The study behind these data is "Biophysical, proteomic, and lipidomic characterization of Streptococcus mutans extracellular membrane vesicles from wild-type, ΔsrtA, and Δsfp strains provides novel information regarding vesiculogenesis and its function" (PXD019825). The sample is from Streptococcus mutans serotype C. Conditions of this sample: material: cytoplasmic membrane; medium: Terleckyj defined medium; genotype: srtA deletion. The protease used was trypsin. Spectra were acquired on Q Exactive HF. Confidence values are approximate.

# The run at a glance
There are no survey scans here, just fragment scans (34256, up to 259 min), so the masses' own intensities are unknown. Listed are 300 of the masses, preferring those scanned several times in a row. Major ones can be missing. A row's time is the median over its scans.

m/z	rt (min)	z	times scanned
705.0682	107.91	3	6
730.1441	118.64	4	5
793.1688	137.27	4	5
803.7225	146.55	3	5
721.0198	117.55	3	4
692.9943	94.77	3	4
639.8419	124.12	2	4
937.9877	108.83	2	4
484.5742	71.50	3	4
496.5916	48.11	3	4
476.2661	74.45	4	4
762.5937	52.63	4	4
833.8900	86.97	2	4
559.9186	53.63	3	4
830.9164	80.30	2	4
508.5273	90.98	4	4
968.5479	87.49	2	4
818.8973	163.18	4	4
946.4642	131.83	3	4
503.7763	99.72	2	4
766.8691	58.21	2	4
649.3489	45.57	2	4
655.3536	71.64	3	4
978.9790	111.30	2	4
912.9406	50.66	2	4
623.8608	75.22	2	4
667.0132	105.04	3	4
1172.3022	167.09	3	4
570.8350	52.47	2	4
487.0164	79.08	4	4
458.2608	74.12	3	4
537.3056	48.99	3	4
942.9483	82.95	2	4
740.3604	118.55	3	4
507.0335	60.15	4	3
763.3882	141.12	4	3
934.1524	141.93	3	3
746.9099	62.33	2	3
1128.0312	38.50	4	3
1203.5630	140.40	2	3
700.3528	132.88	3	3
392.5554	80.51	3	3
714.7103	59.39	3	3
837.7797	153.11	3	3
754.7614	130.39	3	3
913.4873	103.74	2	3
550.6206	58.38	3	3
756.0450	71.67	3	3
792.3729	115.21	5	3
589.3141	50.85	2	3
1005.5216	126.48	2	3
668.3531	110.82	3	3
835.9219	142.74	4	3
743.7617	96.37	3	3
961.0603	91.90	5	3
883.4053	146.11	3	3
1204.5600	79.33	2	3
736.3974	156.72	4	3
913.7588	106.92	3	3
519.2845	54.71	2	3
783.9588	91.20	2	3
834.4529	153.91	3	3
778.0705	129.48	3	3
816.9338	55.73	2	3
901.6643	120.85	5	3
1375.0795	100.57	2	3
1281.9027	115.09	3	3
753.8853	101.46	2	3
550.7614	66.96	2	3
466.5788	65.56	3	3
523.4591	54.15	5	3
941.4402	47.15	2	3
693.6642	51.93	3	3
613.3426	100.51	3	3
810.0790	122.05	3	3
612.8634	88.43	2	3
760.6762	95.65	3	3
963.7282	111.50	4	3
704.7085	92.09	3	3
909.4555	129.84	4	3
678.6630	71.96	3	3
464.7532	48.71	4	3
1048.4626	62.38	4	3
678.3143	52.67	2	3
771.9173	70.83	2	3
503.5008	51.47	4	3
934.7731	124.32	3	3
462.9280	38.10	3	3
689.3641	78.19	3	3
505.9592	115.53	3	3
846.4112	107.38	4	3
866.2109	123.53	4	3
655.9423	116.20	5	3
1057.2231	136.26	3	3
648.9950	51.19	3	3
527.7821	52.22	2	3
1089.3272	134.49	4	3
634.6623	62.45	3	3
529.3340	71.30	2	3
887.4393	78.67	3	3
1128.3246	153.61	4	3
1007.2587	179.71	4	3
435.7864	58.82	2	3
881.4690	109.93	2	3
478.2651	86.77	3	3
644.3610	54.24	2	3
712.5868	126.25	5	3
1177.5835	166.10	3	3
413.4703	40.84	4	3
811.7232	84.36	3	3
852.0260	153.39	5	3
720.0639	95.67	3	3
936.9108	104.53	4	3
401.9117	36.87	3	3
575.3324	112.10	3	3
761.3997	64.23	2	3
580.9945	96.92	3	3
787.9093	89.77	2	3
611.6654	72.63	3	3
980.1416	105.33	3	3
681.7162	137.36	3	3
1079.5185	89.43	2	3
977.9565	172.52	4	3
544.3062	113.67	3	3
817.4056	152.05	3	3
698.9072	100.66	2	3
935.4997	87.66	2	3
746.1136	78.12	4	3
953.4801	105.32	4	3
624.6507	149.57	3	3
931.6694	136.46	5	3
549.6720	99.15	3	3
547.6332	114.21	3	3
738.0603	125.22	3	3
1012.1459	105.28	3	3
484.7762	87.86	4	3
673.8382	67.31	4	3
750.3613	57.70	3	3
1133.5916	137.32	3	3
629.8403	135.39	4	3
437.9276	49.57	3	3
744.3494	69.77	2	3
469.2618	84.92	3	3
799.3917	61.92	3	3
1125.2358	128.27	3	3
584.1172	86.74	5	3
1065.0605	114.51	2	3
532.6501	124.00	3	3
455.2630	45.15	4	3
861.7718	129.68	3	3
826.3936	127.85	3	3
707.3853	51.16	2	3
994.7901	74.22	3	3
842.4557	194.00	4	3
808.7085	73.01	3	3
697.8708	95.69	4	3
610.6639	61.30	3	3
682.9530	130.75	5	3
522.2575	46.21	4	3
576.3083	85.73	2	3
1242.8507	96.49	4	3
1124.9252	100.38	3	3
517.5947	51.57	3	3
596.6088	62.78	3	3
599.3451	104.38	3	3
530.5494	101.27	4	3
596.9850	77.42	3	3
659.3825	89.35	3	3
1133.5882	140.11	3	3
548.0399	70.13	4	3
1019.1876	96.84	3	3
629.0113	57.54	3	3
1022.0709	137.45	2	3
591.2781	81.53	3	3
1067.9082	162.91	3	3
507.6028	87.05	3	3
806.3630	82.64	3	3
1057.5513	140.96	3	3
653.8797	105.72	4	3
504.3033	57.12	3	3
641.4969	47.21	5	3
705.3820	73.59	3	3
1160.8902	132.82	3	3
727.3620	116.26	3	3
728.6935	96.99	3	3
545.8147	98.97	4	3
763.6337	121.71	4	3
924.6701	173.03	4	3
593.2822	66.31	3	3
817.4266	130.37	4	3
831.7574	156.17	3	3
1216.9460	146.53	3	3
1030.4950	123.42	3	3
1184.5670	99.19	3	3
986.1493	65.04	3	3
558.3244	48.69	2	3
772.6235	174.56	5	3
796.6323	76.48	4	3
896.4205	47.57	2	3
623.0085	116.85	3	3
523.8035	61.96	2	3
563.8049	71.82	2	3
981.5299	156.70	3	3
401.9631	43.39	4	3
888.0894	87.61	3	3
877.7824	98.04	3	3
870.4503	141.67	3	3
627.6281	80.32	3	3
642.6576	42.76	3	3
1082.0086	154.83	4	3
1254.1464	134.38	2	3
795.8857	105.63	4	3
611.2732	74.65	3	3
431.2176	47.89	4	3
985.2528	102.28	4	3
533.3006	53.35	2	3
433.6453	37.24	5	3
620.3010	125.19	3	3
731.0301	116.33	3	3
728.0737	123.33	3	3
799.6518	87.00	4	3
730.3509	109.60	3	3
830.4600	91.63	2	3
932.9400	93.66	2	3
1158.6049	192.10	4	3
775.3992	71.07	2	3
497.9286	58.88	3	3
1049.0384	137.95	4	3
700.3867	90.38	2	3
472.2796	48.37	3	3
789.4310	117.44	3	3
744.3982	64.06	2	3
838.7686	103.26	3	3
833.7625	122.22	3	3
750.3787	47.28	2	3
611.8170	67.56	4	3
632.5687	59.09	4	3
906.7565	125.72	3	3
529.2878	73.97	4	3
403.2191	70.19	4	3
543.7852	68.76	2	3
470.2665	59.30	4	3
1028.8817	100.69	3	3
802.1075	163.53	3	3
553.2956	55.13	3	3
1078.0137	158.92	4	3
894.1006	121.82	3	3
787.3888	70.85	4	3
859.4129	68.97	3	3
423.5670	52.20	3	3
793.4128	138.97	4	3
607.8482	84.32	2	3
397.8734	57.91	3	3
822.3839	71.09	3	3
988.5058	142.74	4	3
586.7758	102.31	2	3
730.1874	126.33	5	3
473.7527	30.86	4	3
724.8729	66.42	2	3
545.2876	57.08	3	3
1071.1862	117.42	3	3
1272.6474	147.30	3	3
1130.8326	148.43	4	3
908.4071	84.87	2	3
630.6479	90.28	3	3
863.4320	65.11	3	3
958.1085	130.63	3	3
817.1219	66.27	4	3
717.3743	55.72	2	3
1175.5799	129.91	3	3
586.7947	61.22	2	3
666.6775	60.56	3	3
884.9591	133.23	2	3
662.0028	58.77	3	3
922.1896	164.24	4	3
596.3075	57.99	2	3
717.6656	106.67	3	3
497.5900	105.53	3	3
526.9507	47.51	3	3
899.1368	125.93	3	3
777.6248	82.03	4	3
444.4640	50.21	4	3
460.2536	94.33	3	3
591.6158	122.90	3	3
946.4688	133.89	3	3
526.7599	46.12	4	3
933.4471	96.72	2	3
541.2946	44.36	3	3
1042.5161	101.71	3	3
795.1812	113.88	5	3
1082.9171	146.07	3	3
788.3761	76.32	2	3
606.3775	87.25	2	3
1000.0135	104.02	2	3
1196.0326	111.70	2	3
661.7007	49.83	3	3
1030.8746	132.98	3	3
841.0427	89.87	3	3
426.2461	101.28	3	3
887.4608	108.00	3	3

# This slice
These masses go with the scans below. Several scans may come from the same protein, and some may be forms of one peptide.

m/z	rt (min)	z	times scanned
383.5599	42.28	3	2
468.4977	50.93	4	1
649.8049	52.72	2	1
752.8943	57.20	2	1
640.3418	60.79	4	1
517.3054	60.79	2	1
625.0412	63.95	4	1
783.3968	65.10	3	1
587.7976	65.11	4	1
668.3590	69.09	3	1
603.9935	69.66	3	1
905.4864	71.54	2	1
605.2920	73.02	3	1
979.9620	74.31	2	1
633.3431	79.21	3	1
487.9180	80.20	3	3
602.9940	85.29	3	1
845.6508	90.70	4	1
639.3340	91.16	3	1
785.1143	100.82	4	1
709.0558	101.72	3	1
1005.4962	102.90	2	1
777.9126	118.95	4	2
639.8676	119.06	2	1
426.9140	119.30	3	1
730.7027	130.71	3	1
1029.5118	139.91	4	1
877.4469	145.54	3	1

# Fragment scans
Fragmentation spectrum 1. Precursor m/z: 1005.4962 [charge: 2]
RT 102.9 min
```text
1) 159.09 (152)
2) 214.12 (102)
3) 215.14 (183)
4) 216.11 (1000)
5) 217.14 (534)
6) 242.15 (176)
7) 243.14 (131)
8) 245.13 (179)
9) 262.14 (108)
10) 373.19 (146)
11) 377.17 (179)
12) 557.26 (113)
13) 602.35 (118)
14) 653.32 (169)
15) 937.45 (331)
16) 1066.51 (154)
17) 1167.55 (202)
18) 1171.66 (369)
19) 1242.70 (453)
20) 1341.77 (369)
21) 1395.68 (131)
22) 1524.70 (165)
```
Ions assigned: y2 +DK at 262.14, y3 +D at 377.17, y5 +YI at 653.32, y8 +GNL at 937.45, y9 +E at 1066.51, y10 +T at 1167.55, y12 +DI at 1395.68, y13 +E at 1524.70, b2 +MI at 245.13, b4 +AG at 373.19, a2 at 217.14, int. IT at 215.14, int. IAG at 242.15, int. LE at 243.14
Interpretation: MIAGLEDITEGNLYIDDK (fairly high)
Source protein: Sn-glycerol-3-phosphate ABC transporter ATP-binding protein UgpC (ugpC, A0AAX1K3J9)

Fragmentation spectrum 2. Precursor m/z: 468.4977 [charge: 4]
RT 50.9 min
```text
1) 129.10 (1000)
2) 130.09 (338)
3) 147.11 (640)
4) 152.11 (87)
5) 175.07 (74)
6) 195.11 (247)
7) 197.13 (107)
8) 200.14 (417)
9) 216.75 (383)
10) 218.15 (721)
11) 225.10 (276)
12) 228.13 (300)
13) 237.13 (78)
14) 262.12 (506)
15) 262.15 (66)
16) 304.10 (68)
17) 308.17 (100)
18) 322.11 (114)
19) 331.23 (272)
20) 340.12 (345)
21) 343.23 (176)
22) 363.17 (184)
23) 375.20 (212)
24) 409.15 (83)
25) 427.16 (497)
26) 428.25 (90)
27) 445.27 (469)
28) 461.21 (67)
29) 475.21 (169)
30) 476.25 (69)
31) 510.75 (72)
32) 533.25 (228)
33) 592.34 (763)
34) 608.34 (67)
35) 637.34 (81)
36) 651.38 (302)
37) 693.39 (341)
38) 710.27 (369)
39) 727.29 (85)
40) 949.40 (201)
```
Ions assigned: y1 +K at 147.11, y2 +A at 218.15, y3 +I at 331.23, y4 +N at 445.27, y5 +F at 592.34, y6 +T at 693.39, b3 +DSH at 340.12, b4 +S at 427.16, b7 +PGE at 710.27, b10++ +KVQ at 533.25, y1-H2O at 129.10, y1-NH3 at 130.09, y2-H2O at 200.14, y4-NH3 at 428.25, b3-H2O at 322.11, b4-H2O at 409.15, a2 at 175.07, int. SH at 225.10, int. VQ at 228.13, int. FN at 262.12, int. TFN at 363.17, int. FNI at 375.20, int. LTFN at 476.25
Interpretation: DSHSPGEKVQLTFNIAK (high)
Source protein: Sn-glycerol-3-phosphate ABC transporter ATP-binding protein UgpC (ugpC, A0AAX1K3J9)

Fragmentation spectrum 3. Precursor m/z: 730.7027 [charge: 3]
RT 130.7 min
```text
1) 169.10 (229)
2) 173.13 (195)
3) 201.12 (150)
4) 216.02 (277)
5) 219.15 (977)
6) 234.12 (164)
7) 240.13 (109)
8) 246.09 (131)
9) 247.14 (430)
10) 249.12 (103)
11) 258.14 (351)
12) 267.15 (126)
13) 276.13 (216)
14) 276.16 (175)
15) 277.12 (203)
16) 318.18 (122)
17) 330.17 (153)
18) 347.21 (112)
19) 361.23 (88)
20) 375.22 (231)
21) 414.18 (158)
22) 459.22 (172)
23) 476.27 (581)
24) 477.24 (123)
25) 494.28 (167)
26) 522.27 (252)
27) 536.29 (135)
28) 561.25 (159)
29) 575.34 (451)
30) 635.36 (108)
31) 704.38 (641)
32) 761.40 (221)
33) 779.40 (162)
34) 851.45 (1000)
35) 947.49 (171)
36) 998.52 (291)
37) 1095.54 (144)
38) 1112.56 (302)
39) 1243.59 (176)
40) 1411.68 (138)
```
Ions assigned: y2 +EK at 276.16, y3 +V at 375.22, y4 +T at 476.27, y5 +V at 575.34, y6 +E at 704.38, y7 +F at 851.45, y8 +F at 998.52, y9 +N at 1112.56, y10 +M at 1243.59, y12 +PA at 1411.68, b2 +FV at 247.14, b3 +A at 318.18, b5 +GF at 522.27, b6 +I at 635.36, b8 +GS at 779.40, b10 +PA at 947.49, y2-H2O at 258.14, y9-NH3 at 1095.54, b8-H2O at 761.40, a2 at 219.15, a5 at 494.28, int. PA at 169.10, int. VT-CO at 173.13, int. VT at 201.12, int. MN at 246.09, int. FE-CO at 249.12, int. AGF at 276.13, int. FE at 277.12, int. PAMN at 414.18, int. PAMNF at 561.25
Interpretation: FVAGFIGSPAMNFFEVTVEK (high)
Source protein: Sn-glycerol-3-phosphate ABC transporter ATP-binding protein UgpC (ugpC, A0AAX1K3J9)

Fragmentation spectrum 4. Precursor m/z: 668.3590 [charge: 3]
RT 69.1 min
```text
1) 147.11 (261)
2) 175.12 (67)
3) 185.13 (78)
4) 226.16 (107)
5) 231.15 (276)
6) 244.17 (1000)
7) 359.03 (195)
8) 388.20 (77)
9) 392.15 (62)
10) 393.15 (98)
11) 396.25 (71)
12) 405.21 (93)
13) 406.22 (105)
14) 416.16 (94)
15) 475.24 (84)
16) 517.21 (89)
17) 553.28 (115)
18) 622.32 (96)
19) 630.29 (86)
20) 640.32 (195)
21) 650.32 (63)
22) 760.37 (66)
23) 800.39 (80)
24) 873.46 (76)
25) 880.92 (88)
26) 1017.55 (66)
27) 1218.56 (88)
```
Ions assigned: y1 +K at 147.11, y2 +P at 244.17, y6 at 760.37, y7 +L at 873.46, b2 +IA at 185.13, b10 at 1017.55, y2-H2O at 226.16, int. HYD at 416.16, int. THYD at 517.21
Interpretation: IATQKGDVFGILTHYDPK (fairly high)
Source protein: Cell shape-determining protein MreC (mreC, A0AAX1K1D3)

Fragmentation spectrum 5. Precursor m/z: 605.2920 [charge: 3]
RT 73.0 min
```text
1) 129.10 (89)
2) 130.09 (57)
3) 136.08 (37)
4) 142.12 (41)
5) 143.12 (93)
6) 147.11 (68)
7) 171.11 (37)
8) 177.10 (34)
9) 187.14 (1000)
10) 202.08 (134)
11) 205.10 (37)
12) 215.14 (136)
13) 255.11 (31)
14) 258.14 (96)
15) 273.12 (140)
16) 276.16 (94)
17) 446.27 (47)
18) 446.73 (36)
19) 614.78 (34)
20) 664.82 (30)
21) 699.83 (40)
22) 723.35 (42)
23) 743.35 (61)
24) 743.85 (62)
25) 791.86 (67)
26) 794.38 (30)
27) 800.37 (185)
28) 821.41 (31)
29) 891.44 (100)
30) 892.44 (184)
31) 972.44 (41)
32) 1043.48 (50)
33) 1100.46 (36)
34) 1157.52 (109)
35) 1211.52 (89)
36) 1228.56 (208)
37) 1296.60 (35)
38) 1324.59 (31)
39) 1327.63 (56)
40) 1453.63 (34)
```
Ions assigned: y1 +K at 147.11, y7 at 821.41, y8 +E(na) at 972.44, y9 +A at 1043.48, y10 +N at 1157.52, y11 +A at 1228.56, y11++ at 614.78, y12 +V at 1327.63, y13++ +A at 699.83, y14++ +S at 743.35, y15++ +N at 800.37, b2 +TL at 215.14, y1-H2O at 129.10, y1-NH3 at 130.09, y2-H2O at 258.14, y11-NH3 at 1211.52, y15-NH3++ at 791.86, a2 at 187.14, int. AV-CO at 143.12, int. AV at 171.11, int. FG-CO at 177.10, int. NS at 202.08, int. FG at 205.10, int. NSA-H2O at 255.11, int. NSA at 273.12, y14++ 13C at 743.85
Interpretation: TLNSAVANAENNFGLEK, carrying a sodium ion in place of a proton (+21.982 Da) at an undetermined site (fairly high)
Source protein: Large ribosomal subunit protein uL22 (rplV, Q8DS19)

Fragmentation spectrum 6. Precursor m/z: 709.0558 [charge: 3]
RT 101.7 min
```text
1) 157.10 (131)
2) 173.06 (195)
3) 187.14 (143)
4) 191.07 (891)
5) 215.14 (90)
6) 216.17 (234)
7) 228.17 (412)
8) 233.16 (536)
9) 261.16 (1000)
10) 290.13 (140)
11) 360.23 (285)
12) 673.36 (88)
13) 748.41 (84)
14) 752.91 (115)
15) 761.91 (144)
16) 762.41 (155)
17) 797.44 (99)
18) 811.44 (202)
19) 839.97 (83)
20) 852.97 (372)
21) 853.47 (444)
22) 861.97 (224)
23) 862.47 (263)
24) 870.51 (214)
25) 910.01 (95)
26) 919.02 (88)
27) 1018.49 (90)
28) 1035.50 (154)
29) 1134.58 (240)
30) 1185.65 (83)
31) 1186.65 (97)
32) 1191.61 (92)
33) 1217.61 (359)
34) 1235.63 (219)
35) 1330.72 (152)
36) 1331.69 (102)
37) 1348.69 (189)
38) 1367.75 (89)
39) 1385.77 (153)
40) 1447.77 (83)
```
Ions assigned: y2 +GD at 191.07, y3 +V at 290.13, b2 +IF at 261.16, b3 +V at 360.23, b8 at 870.51, b11 +LSD at 1185.65, b13 +IS at 1385.77, b14++ +H at 761.91, b15++ +V at 811.44, b16++ +T at 861.97, y2-H2O at 173.06, b13-H2O at 1367.75, b14-H2O++ at 752.91, b16-H2O++ at 852.97, b17-NH3++ at 910.01, a2 at 233.16, int. VG at 157.10, int. TL-CO at 187.14, int. TL at 215.14, int. VK at 228.17, b14++ 13C at 762.41, b16-H2O++ 13C at 853.47, b16++ 13C at 862.47, b11 13C at 1186.65
Interpretation: IFVKPAVDLSDISHVTLVGD (high)
Source protein: Cell shape-determining protein MreC (mreC, A0AAX1K1D3)

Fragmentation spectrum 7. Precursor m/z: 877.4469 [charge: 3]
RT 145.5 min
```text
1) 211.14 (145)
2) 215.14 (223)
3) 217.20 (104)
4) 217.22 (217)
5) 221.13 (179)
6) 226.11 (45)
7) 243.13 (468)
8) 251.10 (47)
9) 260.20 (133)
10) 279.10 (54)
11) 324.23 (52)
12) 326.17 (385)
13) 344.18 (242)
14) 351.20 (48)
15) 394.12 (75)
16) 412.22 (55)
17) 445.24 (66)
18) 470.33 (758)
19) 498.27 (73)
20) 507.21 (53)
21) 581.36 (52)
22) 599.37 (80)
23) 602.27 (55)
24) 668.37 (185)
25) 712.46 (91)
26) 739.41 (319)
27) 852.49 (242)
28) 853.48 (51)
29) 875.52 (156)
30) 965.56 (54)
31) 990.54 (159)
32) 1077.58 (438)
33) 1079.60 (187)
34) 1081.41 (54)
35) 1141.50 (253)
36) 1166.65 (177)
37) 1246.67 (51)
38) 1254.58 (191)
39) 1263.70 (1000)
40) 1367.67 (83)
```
Ions assigned: y2 +LK at 260.20, y4 +PL at 470.33, y5 +E at 599.37, y6 +L at 712.46, y7 +Y at 875.52, y8 +D at 990.54, y9 +S at 1077.58, b9 at 1141.50, b10 +I at 1254.58, b11 +L at 1367.67, y5-H2O at 581.36, int. PLL at 324.23, int. DYD at 394.12, int. DLDY at 507.21
Interpretation: LKDLDYDYDILWSDYLEPLLK (high)
Source protein: Endonuclease (SMU_1485c, Q8DT81)

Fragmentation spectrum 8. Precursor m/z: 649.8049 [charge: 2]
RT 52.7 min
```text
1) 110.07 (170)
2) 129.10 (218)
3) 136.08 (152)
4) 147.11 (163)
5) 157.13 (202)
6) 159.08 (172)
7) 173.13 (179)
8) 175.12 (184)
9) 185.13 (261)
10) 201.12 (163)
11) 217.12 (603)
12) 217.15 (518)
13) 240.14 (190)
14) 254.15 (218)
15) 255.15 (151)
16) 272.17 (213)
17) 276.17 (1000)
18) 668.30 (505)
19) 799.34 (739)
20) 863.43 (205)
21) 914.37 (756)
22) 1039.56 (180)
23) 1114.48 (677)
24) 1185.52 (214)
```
Ions assigned: y1 +R at 175.12, y2 +T at 276.17, y6 at 668.30, y7 +M at 799.34, y8 +D at 914.37, y10 +SL at 1114.48, y11 +A at 1185.52, b2 +IA at 185.13, b3-H2O at 254.15, a2 at 157.13, int. AS at 159.08, int. SL-CO at 173.13, int. SL at 201.12, Y immonium at 136.08
Interpretation: IASLDMGYGDTR (high)
Source protein: Oxidoreductase, aldo/keto reductase family (SMU_679, Q8DV37)

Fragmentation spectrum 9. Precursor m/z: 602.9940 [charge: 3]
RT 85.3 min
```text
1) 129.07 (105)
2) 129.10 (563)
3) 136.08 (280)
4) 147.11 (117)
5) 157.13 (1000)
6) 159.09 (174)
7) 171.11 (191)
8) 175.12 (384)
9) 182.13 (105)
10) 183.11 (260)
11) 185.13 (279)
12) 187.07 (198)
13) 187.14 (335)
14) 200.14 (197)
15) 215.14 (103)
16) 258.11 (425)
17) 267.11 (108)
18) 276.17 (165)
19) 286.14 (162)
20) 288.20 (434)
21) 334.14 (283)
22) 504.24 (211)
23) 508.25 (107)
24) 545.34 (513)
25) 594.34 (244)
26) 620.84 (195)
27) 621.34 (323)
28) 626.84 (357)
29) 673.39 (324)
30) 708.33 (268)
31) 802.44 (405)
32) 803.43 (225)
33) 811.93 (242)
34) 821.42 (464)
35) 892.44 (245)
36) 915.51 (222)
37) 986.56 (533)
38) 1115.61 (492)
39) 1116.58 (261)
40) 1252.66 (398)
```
Ions assigned: y1 +R at 175.12, y2 +T at 276.17, y5 +GLV at 545.34, y6 +Q at 673.39, y7 +E at 802.44, y8 +I at 915.51, y9 +A at 986.56, y10 +E at 1115.61, y11 +H at 1252.66, y11++ at 626.84, y15++ at 811.93, b2 +AL at 185.13, b8 at 821.42, b9 +A at 892.44, y15-NH3++ at 803.43, b11-H2O at 1116.58, a2 at 157.13, int. LG at 171.11, int. GE at 187.07, int. EQ at 258.11, int. HE at 267.11
Interpretation: ALGEAIHEAIEQGLVTR (high)
Source protein: Oxidoreductase, aldo/keto reductase family (SMU_679, Q8DV37)

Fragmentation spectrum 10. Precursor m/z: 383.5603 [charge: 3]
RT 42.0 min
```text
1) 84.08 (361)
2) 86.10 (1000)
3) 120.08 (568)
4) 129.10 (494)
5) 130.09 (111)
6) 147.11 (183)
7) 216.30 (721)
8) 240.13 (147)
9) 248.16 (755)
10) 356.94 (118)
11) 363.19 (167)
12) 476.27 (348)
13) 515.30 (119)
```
Ions assigned: y1 +K at 147.11, y2 +T at 248.16, y3 +D at 363.19, y4 +L at 476.27, y1-H2O at 129.10, y1-NH3 at 130.09, b2-NH3 at 240.13, b2-H2O++ at 120.08, K-NH3 immonium at 84.08, L/I immonium at 86.10
Interpretation: QKVGFLLDTK (fairly high)
Source protein: Pyruvate kinase (pyk, A0AAX1K3G1)

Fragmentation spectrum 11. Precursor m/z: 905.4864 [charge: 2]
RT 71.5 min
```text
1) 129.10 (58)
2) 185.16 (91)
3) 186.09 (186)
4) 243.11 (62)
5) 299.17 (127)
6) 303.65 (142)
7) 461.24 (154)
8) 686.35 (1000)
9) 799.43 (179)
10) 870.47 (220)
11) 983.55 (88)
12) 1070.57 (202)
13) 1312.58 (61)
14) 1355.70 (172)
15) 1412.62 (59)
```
Ions assigned: y4 at 461.24, y6 +PQ at 686.35, y7 +L at 799.43, y8 +A at 870.47, y9 +L at 983.55, y10 +S at 1070.57, y13 +DGL at 1355.70, y1-H2O at 129.10, a2 at 185.16, int. QG at 186.09, int. NQ at 243.11
Interpretation: LVNQDGLSLALPQGQEK (fairly high)
Source protein: Sn-glycerol-3-phosphate ABC transporter ATP-binding protein UgpC (ugpC, A0AAX1K3J9)

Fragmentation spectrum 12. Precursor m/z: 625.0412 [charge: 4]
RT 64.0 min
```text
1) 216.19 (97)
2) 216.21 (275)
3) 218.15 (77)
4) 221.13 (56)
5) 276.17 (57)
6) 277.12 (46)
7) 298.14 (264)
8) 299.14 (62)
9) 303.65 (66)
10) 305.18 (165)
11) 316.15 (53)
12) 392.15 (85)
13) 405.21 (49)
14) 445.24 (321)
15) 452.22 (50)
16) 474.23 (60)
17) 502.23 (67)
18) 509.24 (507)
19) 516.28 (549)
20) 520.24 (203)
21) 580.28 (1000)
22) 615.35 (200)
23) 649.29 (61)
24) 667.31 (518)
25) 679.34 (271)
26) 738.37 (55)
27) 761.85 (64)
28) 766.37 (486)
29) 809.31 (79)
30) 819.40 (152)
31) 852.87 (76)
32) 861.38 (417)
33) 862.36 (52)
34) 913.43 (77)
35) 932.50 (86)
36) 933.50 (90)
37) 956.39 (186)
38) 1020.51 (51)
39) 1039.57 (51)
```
Ions assigned: none made
Interpretation: no peptide assigned

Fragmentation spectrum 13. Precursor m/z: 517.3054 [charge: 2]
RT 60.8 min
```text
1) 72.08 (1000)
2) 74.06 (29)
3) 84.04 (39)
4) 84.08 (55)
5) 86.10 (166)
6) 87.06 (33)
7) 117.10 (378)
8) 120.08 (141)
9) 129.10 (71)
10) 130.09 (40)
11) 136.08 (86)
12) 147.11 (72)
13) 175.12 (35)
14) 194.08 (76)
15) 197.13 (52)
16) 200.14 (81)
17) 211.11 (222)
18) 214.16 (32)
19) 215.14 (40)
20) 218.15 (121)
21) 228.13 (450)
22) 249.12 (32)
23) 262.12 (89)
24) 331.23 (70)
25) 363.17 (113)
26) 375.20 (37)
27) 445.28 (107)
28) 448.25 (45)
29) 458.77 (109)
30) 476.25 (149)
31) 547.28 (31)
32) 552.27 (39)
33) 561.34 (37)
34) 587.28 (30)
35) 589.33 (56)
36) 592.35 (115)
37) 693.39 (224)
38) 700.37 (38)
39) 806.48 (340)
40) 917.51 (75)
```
Relative to scan 2, the neutral mass is about 837.37 Da lighter. The peaks in common include scan 2's y1, y2, y3, y4, y5 and y6.
Ions assigned: y1 +K at 147.11, y2 +A at 218.15, y3 +I at 331.23, y4 +N at 445.28, y5 +F at 592.35, y6 +T at 693.39, y7 +L at 806.48, b2 +VQ at 228.13, b5 +LTF at 589.33, y1-H2O at 129.10, y1-NH3 at 130.09, y8-NH3 at 917.51, y8-H2O++ at 458.77, b2-NH3 at 211.11, a2 at 200.14, a5 at 561.34, int. LT-H2O at 197.13, int. LT at 215.14, int. TF at 249.12, int. FN at 262.12, int. TFN at 363.17, int. FNI at 375.20, int. LTFN at 476.25, V immonium at 72.08, T immonium at 74.06, Q-NH3 immonium at 84.04, K-NH3 immonium at 84.08, L/I immonium at 86.10, N immonium at 87.06, F immonium at 120.08
Interpretation: VQLTFNIAK (high)
Source protein: Sn-glycerol-3-phosphate ABC transporter ATP-binding protein UgpC (ugpC, A0AAX1K3J9)

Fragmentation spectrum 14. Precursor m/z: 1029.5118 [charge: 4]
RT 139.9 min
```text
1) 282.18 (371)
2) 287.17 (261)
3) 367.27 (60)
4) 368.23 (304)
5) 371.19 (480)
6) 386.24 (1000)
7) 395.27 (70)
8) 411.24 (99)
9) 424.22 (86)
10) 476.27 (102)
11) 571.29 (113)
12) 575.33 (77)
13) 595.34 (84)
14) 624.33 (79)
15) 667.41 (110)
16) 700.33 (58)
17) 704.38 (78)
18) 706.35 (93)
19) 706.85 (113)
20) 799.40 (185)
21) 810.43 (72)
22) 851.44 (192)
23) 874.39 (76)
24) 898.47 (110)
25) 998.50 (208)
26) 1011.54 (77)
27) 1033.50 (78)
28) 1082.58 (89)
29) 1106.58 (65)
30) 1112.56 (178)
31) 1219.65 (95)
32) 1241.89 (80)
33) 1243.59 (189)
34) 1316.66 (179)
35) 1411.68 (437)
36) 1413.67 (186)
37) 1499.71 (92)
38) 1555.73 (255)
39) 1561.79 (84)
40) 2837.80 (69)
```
Against scan 3, the neutral mass is about 1924.93 Da heavier. The peaks in common include that scan's y4, y5, y6, y7, y8, y9, y10 and y12.
Ions assigned: y4 at 476.27, y5 +V at 575.33, y6 +E at 704.38, y7 +F at 851.44, y8 +F at 998.50, y9 +N at 1112.56, y10 +M at 1243.59, y12 +PA at 1411.68, y12++ at 706.35, y14 +GS at 1555.73, b3 +IEQ at 371.19, y26-NH3++ at 1413.67, b6-H2O at 624.33, int. PANK at 411.24, y12++ 13C at 706.85
Interpretation: IEQIGTPQELYNEPANKFVAGFIGSPAMNFFEVTVEK (fairly high)
Source protein: Sn-glycerol-3-phosphate ABC transporter ATP-binding protein UgpC (ugpC, A0AAX1K3J9)

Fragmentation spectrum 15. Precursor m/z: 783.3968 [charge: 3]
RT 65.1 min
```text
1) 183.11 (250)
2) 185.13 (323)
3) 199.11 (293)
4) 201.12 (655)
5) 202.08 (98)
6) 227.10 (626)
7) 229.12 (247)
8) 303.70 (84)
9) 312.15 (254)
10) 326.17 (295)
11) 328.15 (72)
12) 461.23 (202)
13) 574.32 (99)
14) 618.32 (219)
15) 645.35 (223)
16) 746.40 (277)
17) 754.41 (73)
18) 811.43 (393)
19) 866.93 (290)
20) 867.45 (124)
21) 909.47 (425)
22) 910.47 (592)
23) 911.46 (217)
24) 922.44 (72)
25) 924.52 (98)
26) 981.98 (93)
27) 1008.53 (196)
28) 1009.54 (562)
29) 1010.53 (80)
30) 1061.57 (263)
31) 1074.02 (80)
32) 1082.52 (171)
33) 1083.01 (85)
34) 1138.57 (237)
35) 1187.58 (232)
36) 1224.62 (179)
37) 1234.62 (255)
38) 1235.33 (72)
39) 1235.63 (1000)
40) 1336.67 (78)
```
Ions assigned: y6 at 754.41, y7 +G at 811.43, y8 +I at 924.52, y9 +H at 1061.57, y10 +Y at 1224.62, y15++ at 866.93, y17++ +TE at 981.98, y19++ +SN at 1082.52, b2 +AI at 185.13, y19-NH3++ at 1074.02
Interpretation: AISNTEGLNSHYHIGPSYFLK (fairly high)
Source protein: Endonuclease (SMU_1485c, Q8DT81)
Probable second peptide in the scan: EVTPEVYTAIQDAK [z=2] - b2 at 229.12, y4 at 461.23, y5 at 574.32, y6 at 645.35, y7 at 746.40, y9 at 1008.53, y11 at 1234.62

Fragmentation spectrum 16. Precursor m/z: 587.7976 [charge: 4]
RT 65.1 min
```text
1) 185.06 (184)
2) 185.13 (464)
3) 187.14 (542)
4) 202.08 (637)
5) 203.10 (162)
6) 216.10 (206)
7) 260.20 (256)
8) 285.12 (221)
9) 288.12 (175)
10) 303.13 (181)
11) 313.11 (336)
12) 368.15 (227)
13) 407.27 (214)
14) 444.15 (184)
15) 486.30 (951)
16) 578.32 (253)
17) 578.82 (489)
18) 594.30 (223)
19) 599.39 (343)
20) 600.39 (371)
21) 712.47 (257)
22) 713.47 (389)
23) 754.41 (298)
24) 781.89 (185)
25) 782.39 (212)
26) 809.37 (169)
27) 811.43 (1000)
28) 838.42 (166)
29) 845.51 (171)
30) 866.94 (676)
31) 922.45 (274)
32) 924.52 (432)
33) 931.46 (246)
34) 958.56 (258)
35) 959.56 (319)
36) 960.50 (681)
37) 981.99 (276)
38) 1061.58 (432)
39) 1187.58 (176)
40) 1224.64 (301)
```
The same neutral mass as scan 15, in a different charge state and at about the same time. The peaks in common include scan 15's b2, y6, y7, y8, y9, y10, y15++ and y17++.
Ions assigned: y2 +LK at 260.20, y3 +F at 407.27, y6 +PSY at 754.41, y7 +G at 811.43, y8 +I at 924.52, y9 +H at 1061.58, y10 +Y at 1224.64, y13++ +NSH at 781.89, y15++ +GL at 866.94, y16++ +E at 931.46, y17++ +T at 981.99, b2 +AI at 185.13, y16-H2O++ at 922.45, int. SNT-H2O at 285.12, int. TEG at 288.12, int. SNT at 303.13, y13++ 13C at 782.39
Interpretation: AISNTEGLNSHYHIGPSYFLK (high)
Source protein: Endonuclease (SMU_1485c, Q8DT81)

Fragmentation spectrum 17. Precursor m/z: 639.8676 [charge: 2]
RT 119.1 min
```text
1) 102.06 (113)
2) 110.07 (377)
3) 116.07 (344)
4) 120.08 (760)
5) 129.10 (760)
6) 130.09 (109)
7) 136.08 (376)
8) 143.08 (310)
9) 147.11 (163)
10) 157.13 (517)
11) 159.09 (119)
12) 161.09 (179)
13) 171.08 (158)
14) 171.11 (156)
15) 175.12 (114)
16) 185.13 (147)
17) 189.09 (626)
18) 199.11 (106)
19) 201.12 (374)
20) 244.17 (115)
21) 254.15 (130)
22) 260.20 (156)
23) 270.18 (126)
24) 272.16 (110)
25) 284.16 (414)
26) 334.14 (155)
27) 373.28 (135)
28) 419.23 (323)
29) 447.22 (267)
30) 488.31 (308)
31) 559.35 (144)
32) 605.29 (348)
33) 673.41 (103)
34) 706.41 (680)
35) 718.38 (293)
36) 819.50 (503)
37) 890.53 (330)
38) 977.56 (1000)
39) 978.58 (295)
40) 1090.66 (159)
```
Ions assigned: y1 +K at 147.11, y2 +L at 260.20, y3 +I at 373.28, y4 +D at 488.31, y5 +A at 559.35, y6 +F at 706.41, y7 +I at 819.50, y8 +A at 890.53, y9 +S at 977.56, y10 +I at 1090.66, b2 +ST at 189.09, y1-H2O at 129.10, y1-NH3 at 130.09, b2-H2O at 171.08, b3-H2O at 284.16, a2 at 161.09, int. AI-CO at 157.13, int. AI at 185.13, int. IS at 201.12, int. ISA-H2O at 254.15, int. ISA at 272.16, int. FAD at 334.14, int. SAIF at 419.23, int. IFAD at 447.22, F immonium at 120.08
Interpretation: STISAIFADILK (high)
Source protein: Chorismate mutase (IGS65_001875, A0AAX1K3H8)

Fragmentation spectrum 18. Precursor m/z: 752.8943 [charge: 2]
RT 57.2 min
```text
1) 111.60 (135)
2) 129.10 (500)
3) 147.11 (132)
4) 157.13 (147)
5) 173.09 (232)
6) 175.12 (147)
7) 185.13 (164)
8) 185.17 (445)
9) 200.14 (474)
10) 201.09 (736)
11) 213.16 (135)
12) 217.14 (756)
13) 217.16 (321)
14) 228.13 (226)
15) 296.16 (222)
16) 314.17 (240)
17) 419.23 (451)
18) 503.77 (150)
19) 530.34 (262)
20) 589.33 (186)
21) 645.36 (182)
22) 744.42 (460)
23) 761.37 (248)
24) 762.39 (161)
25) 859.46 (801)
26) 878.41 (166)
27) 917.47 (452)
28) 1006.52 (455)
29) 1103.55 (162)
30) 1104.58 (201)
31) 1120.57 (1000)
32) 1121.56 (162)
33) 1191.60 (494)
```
Ions assigned: y1 +K at 147.11, y4 +NLR at 530.34, y5 +D at 645.36, y6 +V at 744.42, y7 +D at 859.46, y8 +F at 1006.52, y8++ at 503.77, y9 +N at 1120.57, y10 +A at 1191.60, b2 +EA at 201.09, b3 +L at 314.17, y1-H2O at 129.10, y9-NH3 at 1103.55, b3-H2O at 296.16, a2 at 173.09, int. AL-CO at 157.13, int. AL at 185.13, int. NL-CO at 200.14, int. NL at 228.13
Interpretation: EALANFDVDNLRK (high)
Source protein: Histidinol-phosphate aminotransferase (hisC, Q8DTQ4)

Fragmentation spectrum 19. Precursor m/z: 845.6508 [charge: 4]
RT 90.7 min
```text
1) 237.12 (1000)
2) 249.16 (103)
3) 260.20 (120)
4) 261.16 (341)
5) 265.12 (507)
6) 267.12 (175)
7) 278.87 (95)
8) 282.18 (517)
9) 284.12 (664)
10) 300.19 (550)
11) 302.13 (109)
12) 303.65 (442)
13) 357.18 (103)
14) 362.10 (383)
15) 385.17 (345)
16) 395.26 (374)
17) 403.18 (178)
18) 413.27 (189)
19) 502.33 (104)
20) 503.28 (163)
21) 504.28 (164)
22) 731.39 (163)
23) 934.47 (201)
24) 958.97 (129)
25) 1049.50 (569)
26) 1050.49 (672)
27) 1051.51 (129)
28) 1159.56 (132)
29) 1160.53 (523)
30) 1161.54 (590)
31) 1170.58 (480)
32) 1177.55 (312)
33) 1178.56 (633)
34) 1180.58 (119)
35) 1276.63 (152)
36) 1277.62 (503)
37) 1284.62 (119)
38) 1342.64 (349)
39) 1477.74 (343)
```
Ions assigned: y2 +NK at 261.16, y4 +LK at 502.33, y6 +ND at 731.39, y8++ +YI at 504.28, y16++ at 958.97, y19++ +FYL at 1170.58, y21++ +DI at 1284.62, b3 +DSV at 302.13, b4 +T at 403.18, b3-H2O at 284.12, b4-H2O at 385.17, int. MDD at 362.10
Interpretation: DSVTYMDDIFYLNHKAEDQSYINDLKNK (fairly high)
Source protein: Signal peptidase I (lepB, Q8DTX9)

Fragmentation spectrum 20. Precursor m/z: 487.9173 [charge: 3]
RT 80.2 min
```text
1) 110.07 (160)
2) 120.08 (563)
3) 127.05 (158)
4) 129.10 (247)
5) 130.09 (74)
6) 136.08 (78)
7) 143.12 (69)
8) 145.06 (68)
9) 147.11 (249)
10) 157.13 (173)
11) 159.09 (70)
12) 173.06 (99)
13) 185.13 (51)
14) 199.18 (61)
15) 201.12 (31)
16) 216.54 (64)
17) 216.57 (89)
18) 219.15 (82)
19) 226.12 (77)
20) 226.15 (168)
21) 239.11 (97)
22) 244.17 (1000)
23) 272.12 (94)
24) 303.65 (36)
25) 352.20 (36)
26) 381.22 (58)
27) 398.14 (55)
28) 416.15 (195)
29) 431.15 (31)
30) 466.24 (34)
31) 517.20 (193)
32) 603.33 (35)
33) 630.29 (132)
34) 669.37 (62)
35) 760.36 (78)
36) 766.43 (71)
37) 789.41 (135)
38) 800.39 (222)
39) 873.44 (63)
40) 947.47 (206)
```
Against scan 4, the neutral mass is about 541.33 Da lighter. The peaks in common include scan 4's y1, y2, y6 and y7.
Ions assigned: y1 +K at 147.11, y2 +P at 244.17, y6 at 760.36, y7 +L at 873.44, b2 +GD at 173.06, b3 +V at 272.12, y1-H2O at 129.10, y1-NH3 at 130.09, y2-H2O at 226.15, a2 at 145.06, int. TH at 239.11, int. LTH at 352.20, int. HYD at 416.15, int. THYD at 517.20, H immonium at 110.07, F immonium at 120.08, Y immonium at 136.08
Interpretation: GDVFGILTHYDPK (high)
Source protein: Cell shape-determining protein MreC (mreC, A0AAX1K1D3)

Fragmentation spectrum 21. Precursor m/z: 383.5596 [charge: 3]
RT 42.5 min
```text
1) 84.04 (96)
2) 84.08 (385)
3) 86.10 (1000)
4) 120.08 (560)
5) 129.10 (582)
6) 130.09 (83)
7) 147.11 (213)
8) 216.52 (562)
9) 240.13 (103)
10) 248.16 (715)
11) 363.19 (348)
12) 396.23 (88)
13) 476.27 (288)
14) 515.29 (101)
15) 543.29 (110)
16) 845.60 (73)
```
Same precursor as scan 10. Shared peaks include that scan's y1, y2, y3 and y4.
Ions assigned: y1 +K at 147.11, y2 +T at 248.16, y3 +D at 363.19, y4 +L at 476.27, y1-H2O at 129.10, y1-NH3 at 130.09, b2-NH3 at 240.13, b2-H2O++ at 120.08, b4-NH3 at 396.23, b5-NH3 at 543.29, Q-NH3 immonium at 84.04, K-NH3 immonium at 84.08, L/I immonium at 86.10
Interpretation: QKVGFLLDTK (fairly high)
Source protein: Pyruvate kinase (pyk, A0AAX1K3G1)

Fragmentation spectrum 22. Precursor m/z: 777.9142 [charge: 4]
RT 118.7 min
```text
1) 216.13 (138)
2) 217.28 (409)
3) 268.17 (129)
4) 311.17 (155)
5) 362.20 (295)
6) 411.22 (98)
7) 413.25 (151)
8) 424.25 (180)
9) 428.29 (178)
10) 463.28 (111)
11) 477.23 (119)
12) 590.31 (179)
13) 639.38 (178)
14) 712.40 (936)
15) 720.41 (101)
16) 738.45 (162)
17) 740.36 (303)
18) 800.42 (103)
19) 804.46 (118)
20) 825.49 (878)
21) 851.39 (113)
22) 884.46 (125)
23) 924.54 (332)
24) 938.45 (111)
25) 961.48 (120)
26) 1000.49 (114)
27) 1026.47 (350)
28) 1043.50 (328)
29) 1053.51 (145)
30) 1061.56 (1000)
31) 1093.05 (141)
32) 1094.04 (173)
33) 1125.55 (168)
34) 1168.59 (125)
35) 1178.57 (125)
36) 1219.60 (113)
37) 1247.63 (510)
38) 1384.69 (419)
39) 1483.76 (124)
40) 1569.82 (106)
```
Ions assigned: y3 +NTK at 362.20, y4 +D at 477.23, y5 +I at 590.31, y9 at 1061.56, y10 +W at 1247.63, y11 +H at 1384.69, y12 +V at 1483.76, y18++ at 1043.50, y19++ +V at 1093.05, b7 at 712.40, b8 +L at 825.49, b8++ at 413.25, b9 +V at 924.54, y7-NH3 at 800.42, int. SK at 216.13, int. PVN at 311.17, int. PVNL at 424.25
Interpretation: SVSKPVNLVVSSADEIVHWPFQVIDNTK (fairly high)
Source protein: Cell shape-determining protein MreC (mreC, A0AAX1K1D3)

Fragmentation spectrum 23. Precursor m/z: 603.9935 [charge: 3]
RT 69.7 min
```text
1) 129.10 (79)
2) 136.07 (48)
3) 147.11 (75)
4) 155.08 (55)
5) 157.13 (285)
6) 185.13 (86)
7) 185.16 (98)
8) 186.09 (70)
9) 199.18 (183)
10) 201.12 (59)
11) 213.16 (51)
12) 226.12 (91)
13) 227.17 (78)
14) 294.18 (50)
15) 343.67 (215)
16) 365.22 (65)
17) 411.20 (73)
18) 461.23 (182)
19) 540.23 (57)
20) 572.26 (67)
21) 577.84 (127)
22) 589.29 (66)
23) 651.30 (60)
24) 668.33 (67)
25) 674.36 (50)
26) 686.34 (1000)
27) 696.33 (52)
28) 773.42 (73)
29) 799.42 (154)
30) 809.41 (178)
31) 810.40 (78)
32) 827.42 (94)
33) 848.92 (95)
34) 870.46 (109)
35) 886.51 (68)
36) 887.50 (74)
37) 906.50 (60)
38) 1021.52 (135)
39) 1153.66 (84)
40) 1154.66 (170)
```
Same neutral mass as scan 11, in a different charge state, but 2 min earlier. Recurring here: that scan's y4, y6, y7 and y8.
Ions assigned: y1 +K at 147.11, y4 +GQE at 461.23, y5 +Q at 589.29, y6 +P at 686.34, y6++ at 343.67, y7 +L at 799.42, y8 +A at 870.46, b2 +LV at 213.16, b8 at 827.42, y1-H2O at 129.10, y5-NH3 at 572.26, y6-H2O at 668.33, b8-H2O at 809.41, a2 at 185.16, int. LA-CO at 157.13, int. LA at 185.13, int. QG at 186.09, int. LS at 201.12, int. PQ at 226.12, int. PQGQ at 411.20, int. PQGQE at 540.23
Interpretation: LVNQDGLSLALPQGQEK (high)
Source protein: Sn-glycerol-3-phosphate ABC transporter ATP-binding protein UgpC (ugpC, A0AAX1K3J9)
Probable second peptide in the scan: LLELNAPGIIVQNEKR [z=3] - b2 at 227.17, y5 at 674.36, y6 at 773.42, y7 at 886.51, y10 at 1153.66

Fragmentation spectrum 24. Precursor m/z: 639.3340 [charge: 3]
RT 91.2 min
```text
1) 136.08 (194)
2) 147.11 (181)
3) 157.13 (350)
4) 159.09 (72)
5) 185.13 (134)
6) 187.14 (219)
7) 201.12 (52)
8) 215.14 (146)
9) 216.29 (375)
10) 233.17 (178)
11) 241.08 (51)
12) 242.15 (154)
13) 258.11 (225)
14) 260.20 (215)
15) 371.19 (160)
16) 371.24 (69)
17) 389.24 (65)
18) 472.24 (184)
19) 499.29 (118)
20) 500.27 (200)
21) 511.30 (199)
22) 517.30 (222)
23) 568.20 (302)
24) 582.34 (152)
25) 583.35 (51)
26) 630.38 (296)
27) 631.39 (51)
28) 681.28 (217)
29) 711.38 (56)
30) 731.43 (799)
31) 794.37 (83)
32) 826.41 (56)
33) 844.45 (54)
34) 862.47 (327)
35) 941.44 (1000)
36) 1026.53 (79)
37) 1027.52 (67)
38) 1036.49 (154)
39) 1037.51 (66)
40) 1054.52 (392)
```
Ions assigned: none made
Interpretation: none found

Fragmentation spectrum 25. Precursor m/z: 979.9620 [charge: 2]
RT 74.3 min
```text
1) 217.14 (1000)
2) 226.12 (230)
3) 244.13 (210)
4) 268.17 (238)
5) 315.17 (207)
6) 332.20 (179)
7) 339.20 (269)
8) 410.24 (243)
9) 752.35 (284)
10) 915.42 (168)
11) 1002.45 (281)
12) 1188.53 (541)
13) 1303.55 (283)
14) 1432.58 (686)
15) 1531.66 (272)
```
Ions assigned: y3 +NAK at 332.20, y6 +YQE at 752.35, y7 +Y at 915.42, y8 +S at 1002.45, y9 +W at 1188.53, y10 +D at 1303.55, y11 +E at 1432.58, y12 +V at 1531.66, y3-NH3 at 315.17, b3-H2O at 268.17, b4-H2O at 339.20, b5-H2O at 410.24, int. ATA-H2O at 226.12, int. ATA at 244.13
Interpretation: LATAAVEDWSYYQENAK (high)
Source protein: Histidinol-phosphate aminotransferase (hisC, Q8DTQ4)

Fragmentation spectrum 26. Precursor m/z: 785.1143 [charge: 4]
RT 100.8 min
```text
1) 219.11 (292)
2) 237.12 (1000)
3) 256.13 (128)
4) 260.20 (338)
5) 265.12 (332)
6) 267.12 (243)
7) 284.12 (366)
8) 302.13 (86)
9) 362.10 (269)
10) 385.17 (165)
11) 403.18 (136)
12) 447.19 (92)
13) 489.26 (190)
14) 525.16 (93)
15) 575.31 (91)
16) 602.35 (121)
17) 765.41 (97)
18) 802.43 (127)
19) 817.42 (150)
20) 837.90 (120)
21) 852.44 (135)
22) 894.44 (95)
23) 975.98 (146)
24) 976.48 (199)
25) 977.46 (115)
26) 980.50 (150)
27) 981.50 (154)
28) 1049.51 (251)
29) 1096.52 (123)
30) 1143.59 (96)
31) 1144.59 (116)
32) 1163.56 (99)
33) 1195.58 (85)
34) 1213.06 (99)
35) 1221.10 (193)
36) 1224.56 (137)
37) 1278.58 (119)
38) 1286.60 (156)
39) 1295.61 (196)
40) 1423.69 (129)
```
Compared with scan 19, this peptide measures about 242.15 Da lighter. Shared peaks include scan 19's b3 and b4. Shifted by that mass, divided by the ion's charge: that scan's y16++ to 837.90 (y14++ here), y19++ to 1049.51 (y17++ here), y21++ to 1163.56 (y19++ here).
Ions assigned: y2 +LK at 260.20, y4 +ND at 489.26, y5 +I at 602.35, y6 +Y at 765.41, y7 +S at 852.44, y8 +Q at 980.50, y10 +ED at 1224.56, y11 +A at 1295.61, y12 +K at 1423.69, y14++ +NH at 837.90, y15++ +L at 894.44, y16++ +Y at 975.98, y17++ +F at 1049.51, y19++ +DI at 1163.56, y20++ +D at 1221.10, y21++ +M at 1286.60, b3 +DSV at 302.13, b4 +T at 403.18, y11-NH3 at 1278.58, b3-H2O at 284.12, b4-H2O at 385.17, int. TY-CO at 237.12, int. TY at 265.12, int. MDD at 362.10, int. YMDD at 525.16, y8 13C at 981.50
Interpretation: DSVTYMDDIFYLNHKAEDQSYINDLK (high)
Source protein: Signal peptidase I (lepB, Q8DTX9)

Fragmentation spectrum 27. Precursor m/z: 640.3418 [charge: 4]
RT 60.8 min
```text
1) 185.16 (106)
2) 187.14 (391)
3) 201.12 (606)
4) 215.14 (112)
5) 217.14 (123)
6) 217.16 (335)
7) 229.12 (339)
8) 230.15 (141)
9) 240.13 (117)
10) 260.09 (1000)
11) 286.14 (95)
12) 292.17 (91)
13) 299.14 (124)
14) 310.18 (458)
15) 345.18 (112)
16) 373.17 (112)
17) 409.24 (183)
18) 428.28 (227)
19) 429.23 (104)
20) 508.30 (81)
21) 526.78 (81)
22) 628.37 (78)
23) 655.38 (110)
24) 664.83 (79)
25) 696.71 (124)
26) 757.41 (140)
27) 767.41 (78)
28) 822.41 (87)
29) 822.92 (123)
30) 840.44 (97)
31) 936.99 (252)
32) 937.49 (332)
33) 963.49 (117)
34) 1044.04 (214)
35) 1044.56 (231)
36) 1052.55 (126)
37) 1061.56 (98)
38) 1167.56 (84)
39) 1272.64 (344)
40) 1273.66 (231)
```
Ions assigned: y2 +YK at 310.18, y3 +V at 409.24, y5 +FV at 655.38, y8 +YKD at 1061.56, y10 +PN at 1272.64, y13++ +NEK at 822.41, y15++ +TK at 936.99, y17++ +TI at 1044.04, b3 +SGD at 260.09, b4 +L at 373.17, y2-H2O at 292.17, y8-NH3 at 1044.56, a4 at 345.18, int. GDL at 286.14, int. DLVT at 429.23, y15++ 13C at 937.49
Interpretation: SGDLVTITKNEKPNYKDFVVYK (fairly high)
Source protein: Signal peptidase I (lepB, Q8DTX9)

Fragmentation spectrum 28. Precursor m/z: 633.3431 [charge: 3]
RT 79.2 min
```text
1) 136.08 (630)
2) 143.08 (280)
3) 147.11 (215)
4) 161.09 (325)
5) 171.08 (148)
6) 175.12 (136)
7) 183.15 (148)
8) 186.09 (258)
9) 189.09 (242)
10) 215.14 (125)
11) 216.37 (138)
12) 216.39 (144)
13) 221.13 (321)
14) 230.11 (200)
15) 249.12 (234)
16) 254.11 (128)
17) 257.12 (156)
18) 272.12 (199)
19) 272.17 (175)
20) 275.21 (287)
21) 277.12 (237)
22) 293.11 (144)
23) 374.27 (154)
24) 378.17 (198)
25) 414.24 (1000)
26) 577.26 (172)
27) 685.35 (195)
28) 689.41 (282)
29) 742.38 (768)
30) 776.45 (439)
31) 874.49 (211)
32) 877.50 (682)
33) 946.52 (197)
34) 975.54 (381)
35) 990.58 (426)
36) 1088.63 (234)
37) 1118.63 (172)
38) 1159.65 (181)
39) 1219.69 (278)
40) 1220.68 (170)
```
Ions assigned: y1 +K at 147.11, y2 +K at 275.21, y3 +V at 374.27, y6 +SLD at 689.41, y7 +S at 776.45, y8 +T at 877.50, y9 +L at 990.58, y10 +Q at 1118.63, y11 +T at 1219.69, b2 +TS at 189.09, b2-H2O at 171.08, b3-H2O at 272.12, a2 at 161.09, int. TFE at 378.17
Interpretation: TSTFEITQLTSSLDVKK (high)
Source protein: Cell shape-determining protein MreC (mreC, A0AAX1K1D3)

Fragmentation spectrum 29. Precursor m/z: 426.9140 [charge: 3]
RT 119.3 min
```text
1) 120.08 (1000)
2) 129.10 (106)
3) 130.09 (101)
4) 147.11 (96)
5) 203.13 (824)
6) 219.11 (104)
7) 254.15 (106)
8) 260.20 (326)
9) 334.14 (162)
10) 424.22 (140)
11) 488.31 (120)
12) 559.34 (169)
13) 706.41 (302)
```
Same neutral mass as scan 17, at another charge and at about the same time. Recurring here: that scan's y1, y2, y4, y5 and y6.
Ions assigned: y1 +K at 147.11, y2 +L at 260.20, y4 +DI at 488.31, y5 +A at 559.34, y6 +F at 706.41, y1-H2O at 129.10, y1-NH3 at 130.09, int. FA at 219.11, int. FAD at 334.14, F immonium at 120.08
Interpretation: STISAIFADILK (fairly high)
Source protein: Chorismate mutase (IGS65_001875, A0AAX1K3H8)

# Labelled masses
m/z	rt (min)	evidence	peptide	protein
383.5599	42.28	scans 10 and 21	QKVGFLLDTK	pyk
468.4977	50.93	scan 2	DSHSPGEKVQLTFNIAK	ugpC
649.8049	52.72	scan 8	IASLDMGYGDTR	Oxidoreductase, aldo/keto reductase family (Q8DV37)
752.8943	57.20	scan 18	EALANFDVDNLRK	hisC
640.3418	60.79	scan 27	SGDLVTITKNEKPNYKDFVVYK	lepB
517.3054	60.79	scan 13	VQLTFNIAK	ugpC
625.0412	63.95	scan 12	unknown	-
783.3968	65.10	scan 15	AISNTEGLNSHYHIGPSYFLK	Endonuclease (Q8DT81)
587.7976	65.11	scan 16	AISNTEGLNSHYHIGPSYFLK	Endonuclease (Q8DT81)
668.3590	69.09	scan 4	IATQKGDVFGILTHYDPK	mreC
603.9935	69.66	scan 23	LVNQDGLSLALPQGQEK	ugpC
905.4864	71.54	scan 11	LVNQDGLSLALPQGQEK	ugpC
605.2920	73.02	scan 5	TLNSAVANAENNFGLEK plus a sodium ion in place of a proton (+21.982 Da), site not determined	rplV
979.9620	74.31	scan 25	LATAAVEDWSYYQENAK	hisC
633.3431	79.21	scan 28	TSTFEITQLTSSLDVKK	mreC
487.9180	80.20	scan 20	GDVFGILTHYDPK	mreC
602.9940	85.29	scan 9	ALGEAIHEAIEQGLVTR	Oxidoreductase, aldo/keto reductase family (Q8DV37)
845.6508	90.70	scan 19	DSVTYMDDIFYLNHKAEDQSYINDLKNK	lepB
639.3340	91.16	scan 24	unknown	-
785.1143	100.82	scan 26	DSVTYMDDIFYLNHKAEDQSYINDLK	lepB
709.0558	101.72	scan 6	IFVKPAVDLSDISHVTLVGD	mreC
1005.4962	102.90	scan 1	MIAGLEDITEGNLYIDDK	ugpC
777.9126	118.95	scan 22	SVSKPVNLVVSSADEIVHWPFQVIDNTK	mreC
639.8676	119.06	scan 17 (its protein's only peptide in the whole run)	STISAIFADILK	Chorismate mutase (A0AAX1K3H8) (rests on one peptide)
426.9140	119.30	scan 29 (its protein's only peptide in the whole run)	STISAIFADILK	Chorismate mutase (A0AAX1K3H8) (rests on one peptide)
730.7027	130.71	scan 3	FVAGFIGSPAMNFFEVTVEK	ugpC
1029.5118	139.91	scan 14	IEQIGTPQELYNEPANKFVAGFIGSPAMNFFEVTVEK	ugpC
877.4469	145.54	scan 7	LKDLDYDYDILWSDYLEPLLK	Endonuclease (Q8DT81)

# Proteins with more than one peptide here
- Scans 1, 2, 3, 11, 13, 14 and 23: 6 peptides of Sn-glycerol-3-phosphate ABC transporter ATP-binding protein UgpC (ugpC, A0AAX1K3J9). These scans cover residues 50-67, 224-260, 263-279 and 348-364 of its 377 residues.
- Scans 4, 6, 20, 22 and 28: 5 peptides of Cell shape-determining protein MreC (mreC, A0AAX1K1D3). These scans cover residues 36-63, 183-217 and 253-272 of its 272 residues.
- Scans 7, 15 and 16: 2 peptides of Endonuclease (SMU_1485c, Q8DT81). These scans cover residues 496-537 of its 567 residues.
- Scans 8 and 9: 2 peptides of Oxidoreductase, aldo/keto reductase family (SMU_679, Q8DV37). These scans cover residues 54-70 and 258-269 of its 288 residues.
- Scans 18 and 25: 2 peptides of Histidinol-phosphate aminotransferase (hisC, Q8DTQ4). These scans cover residues 40-52 and 247-263 of its 349 residues.
- Scans 19, 26 and 27: 3 peptides of Signal peptidase I (lepB, Q8DTX9). These scans cover residues 44-65 and 81-108 of its 184 residues.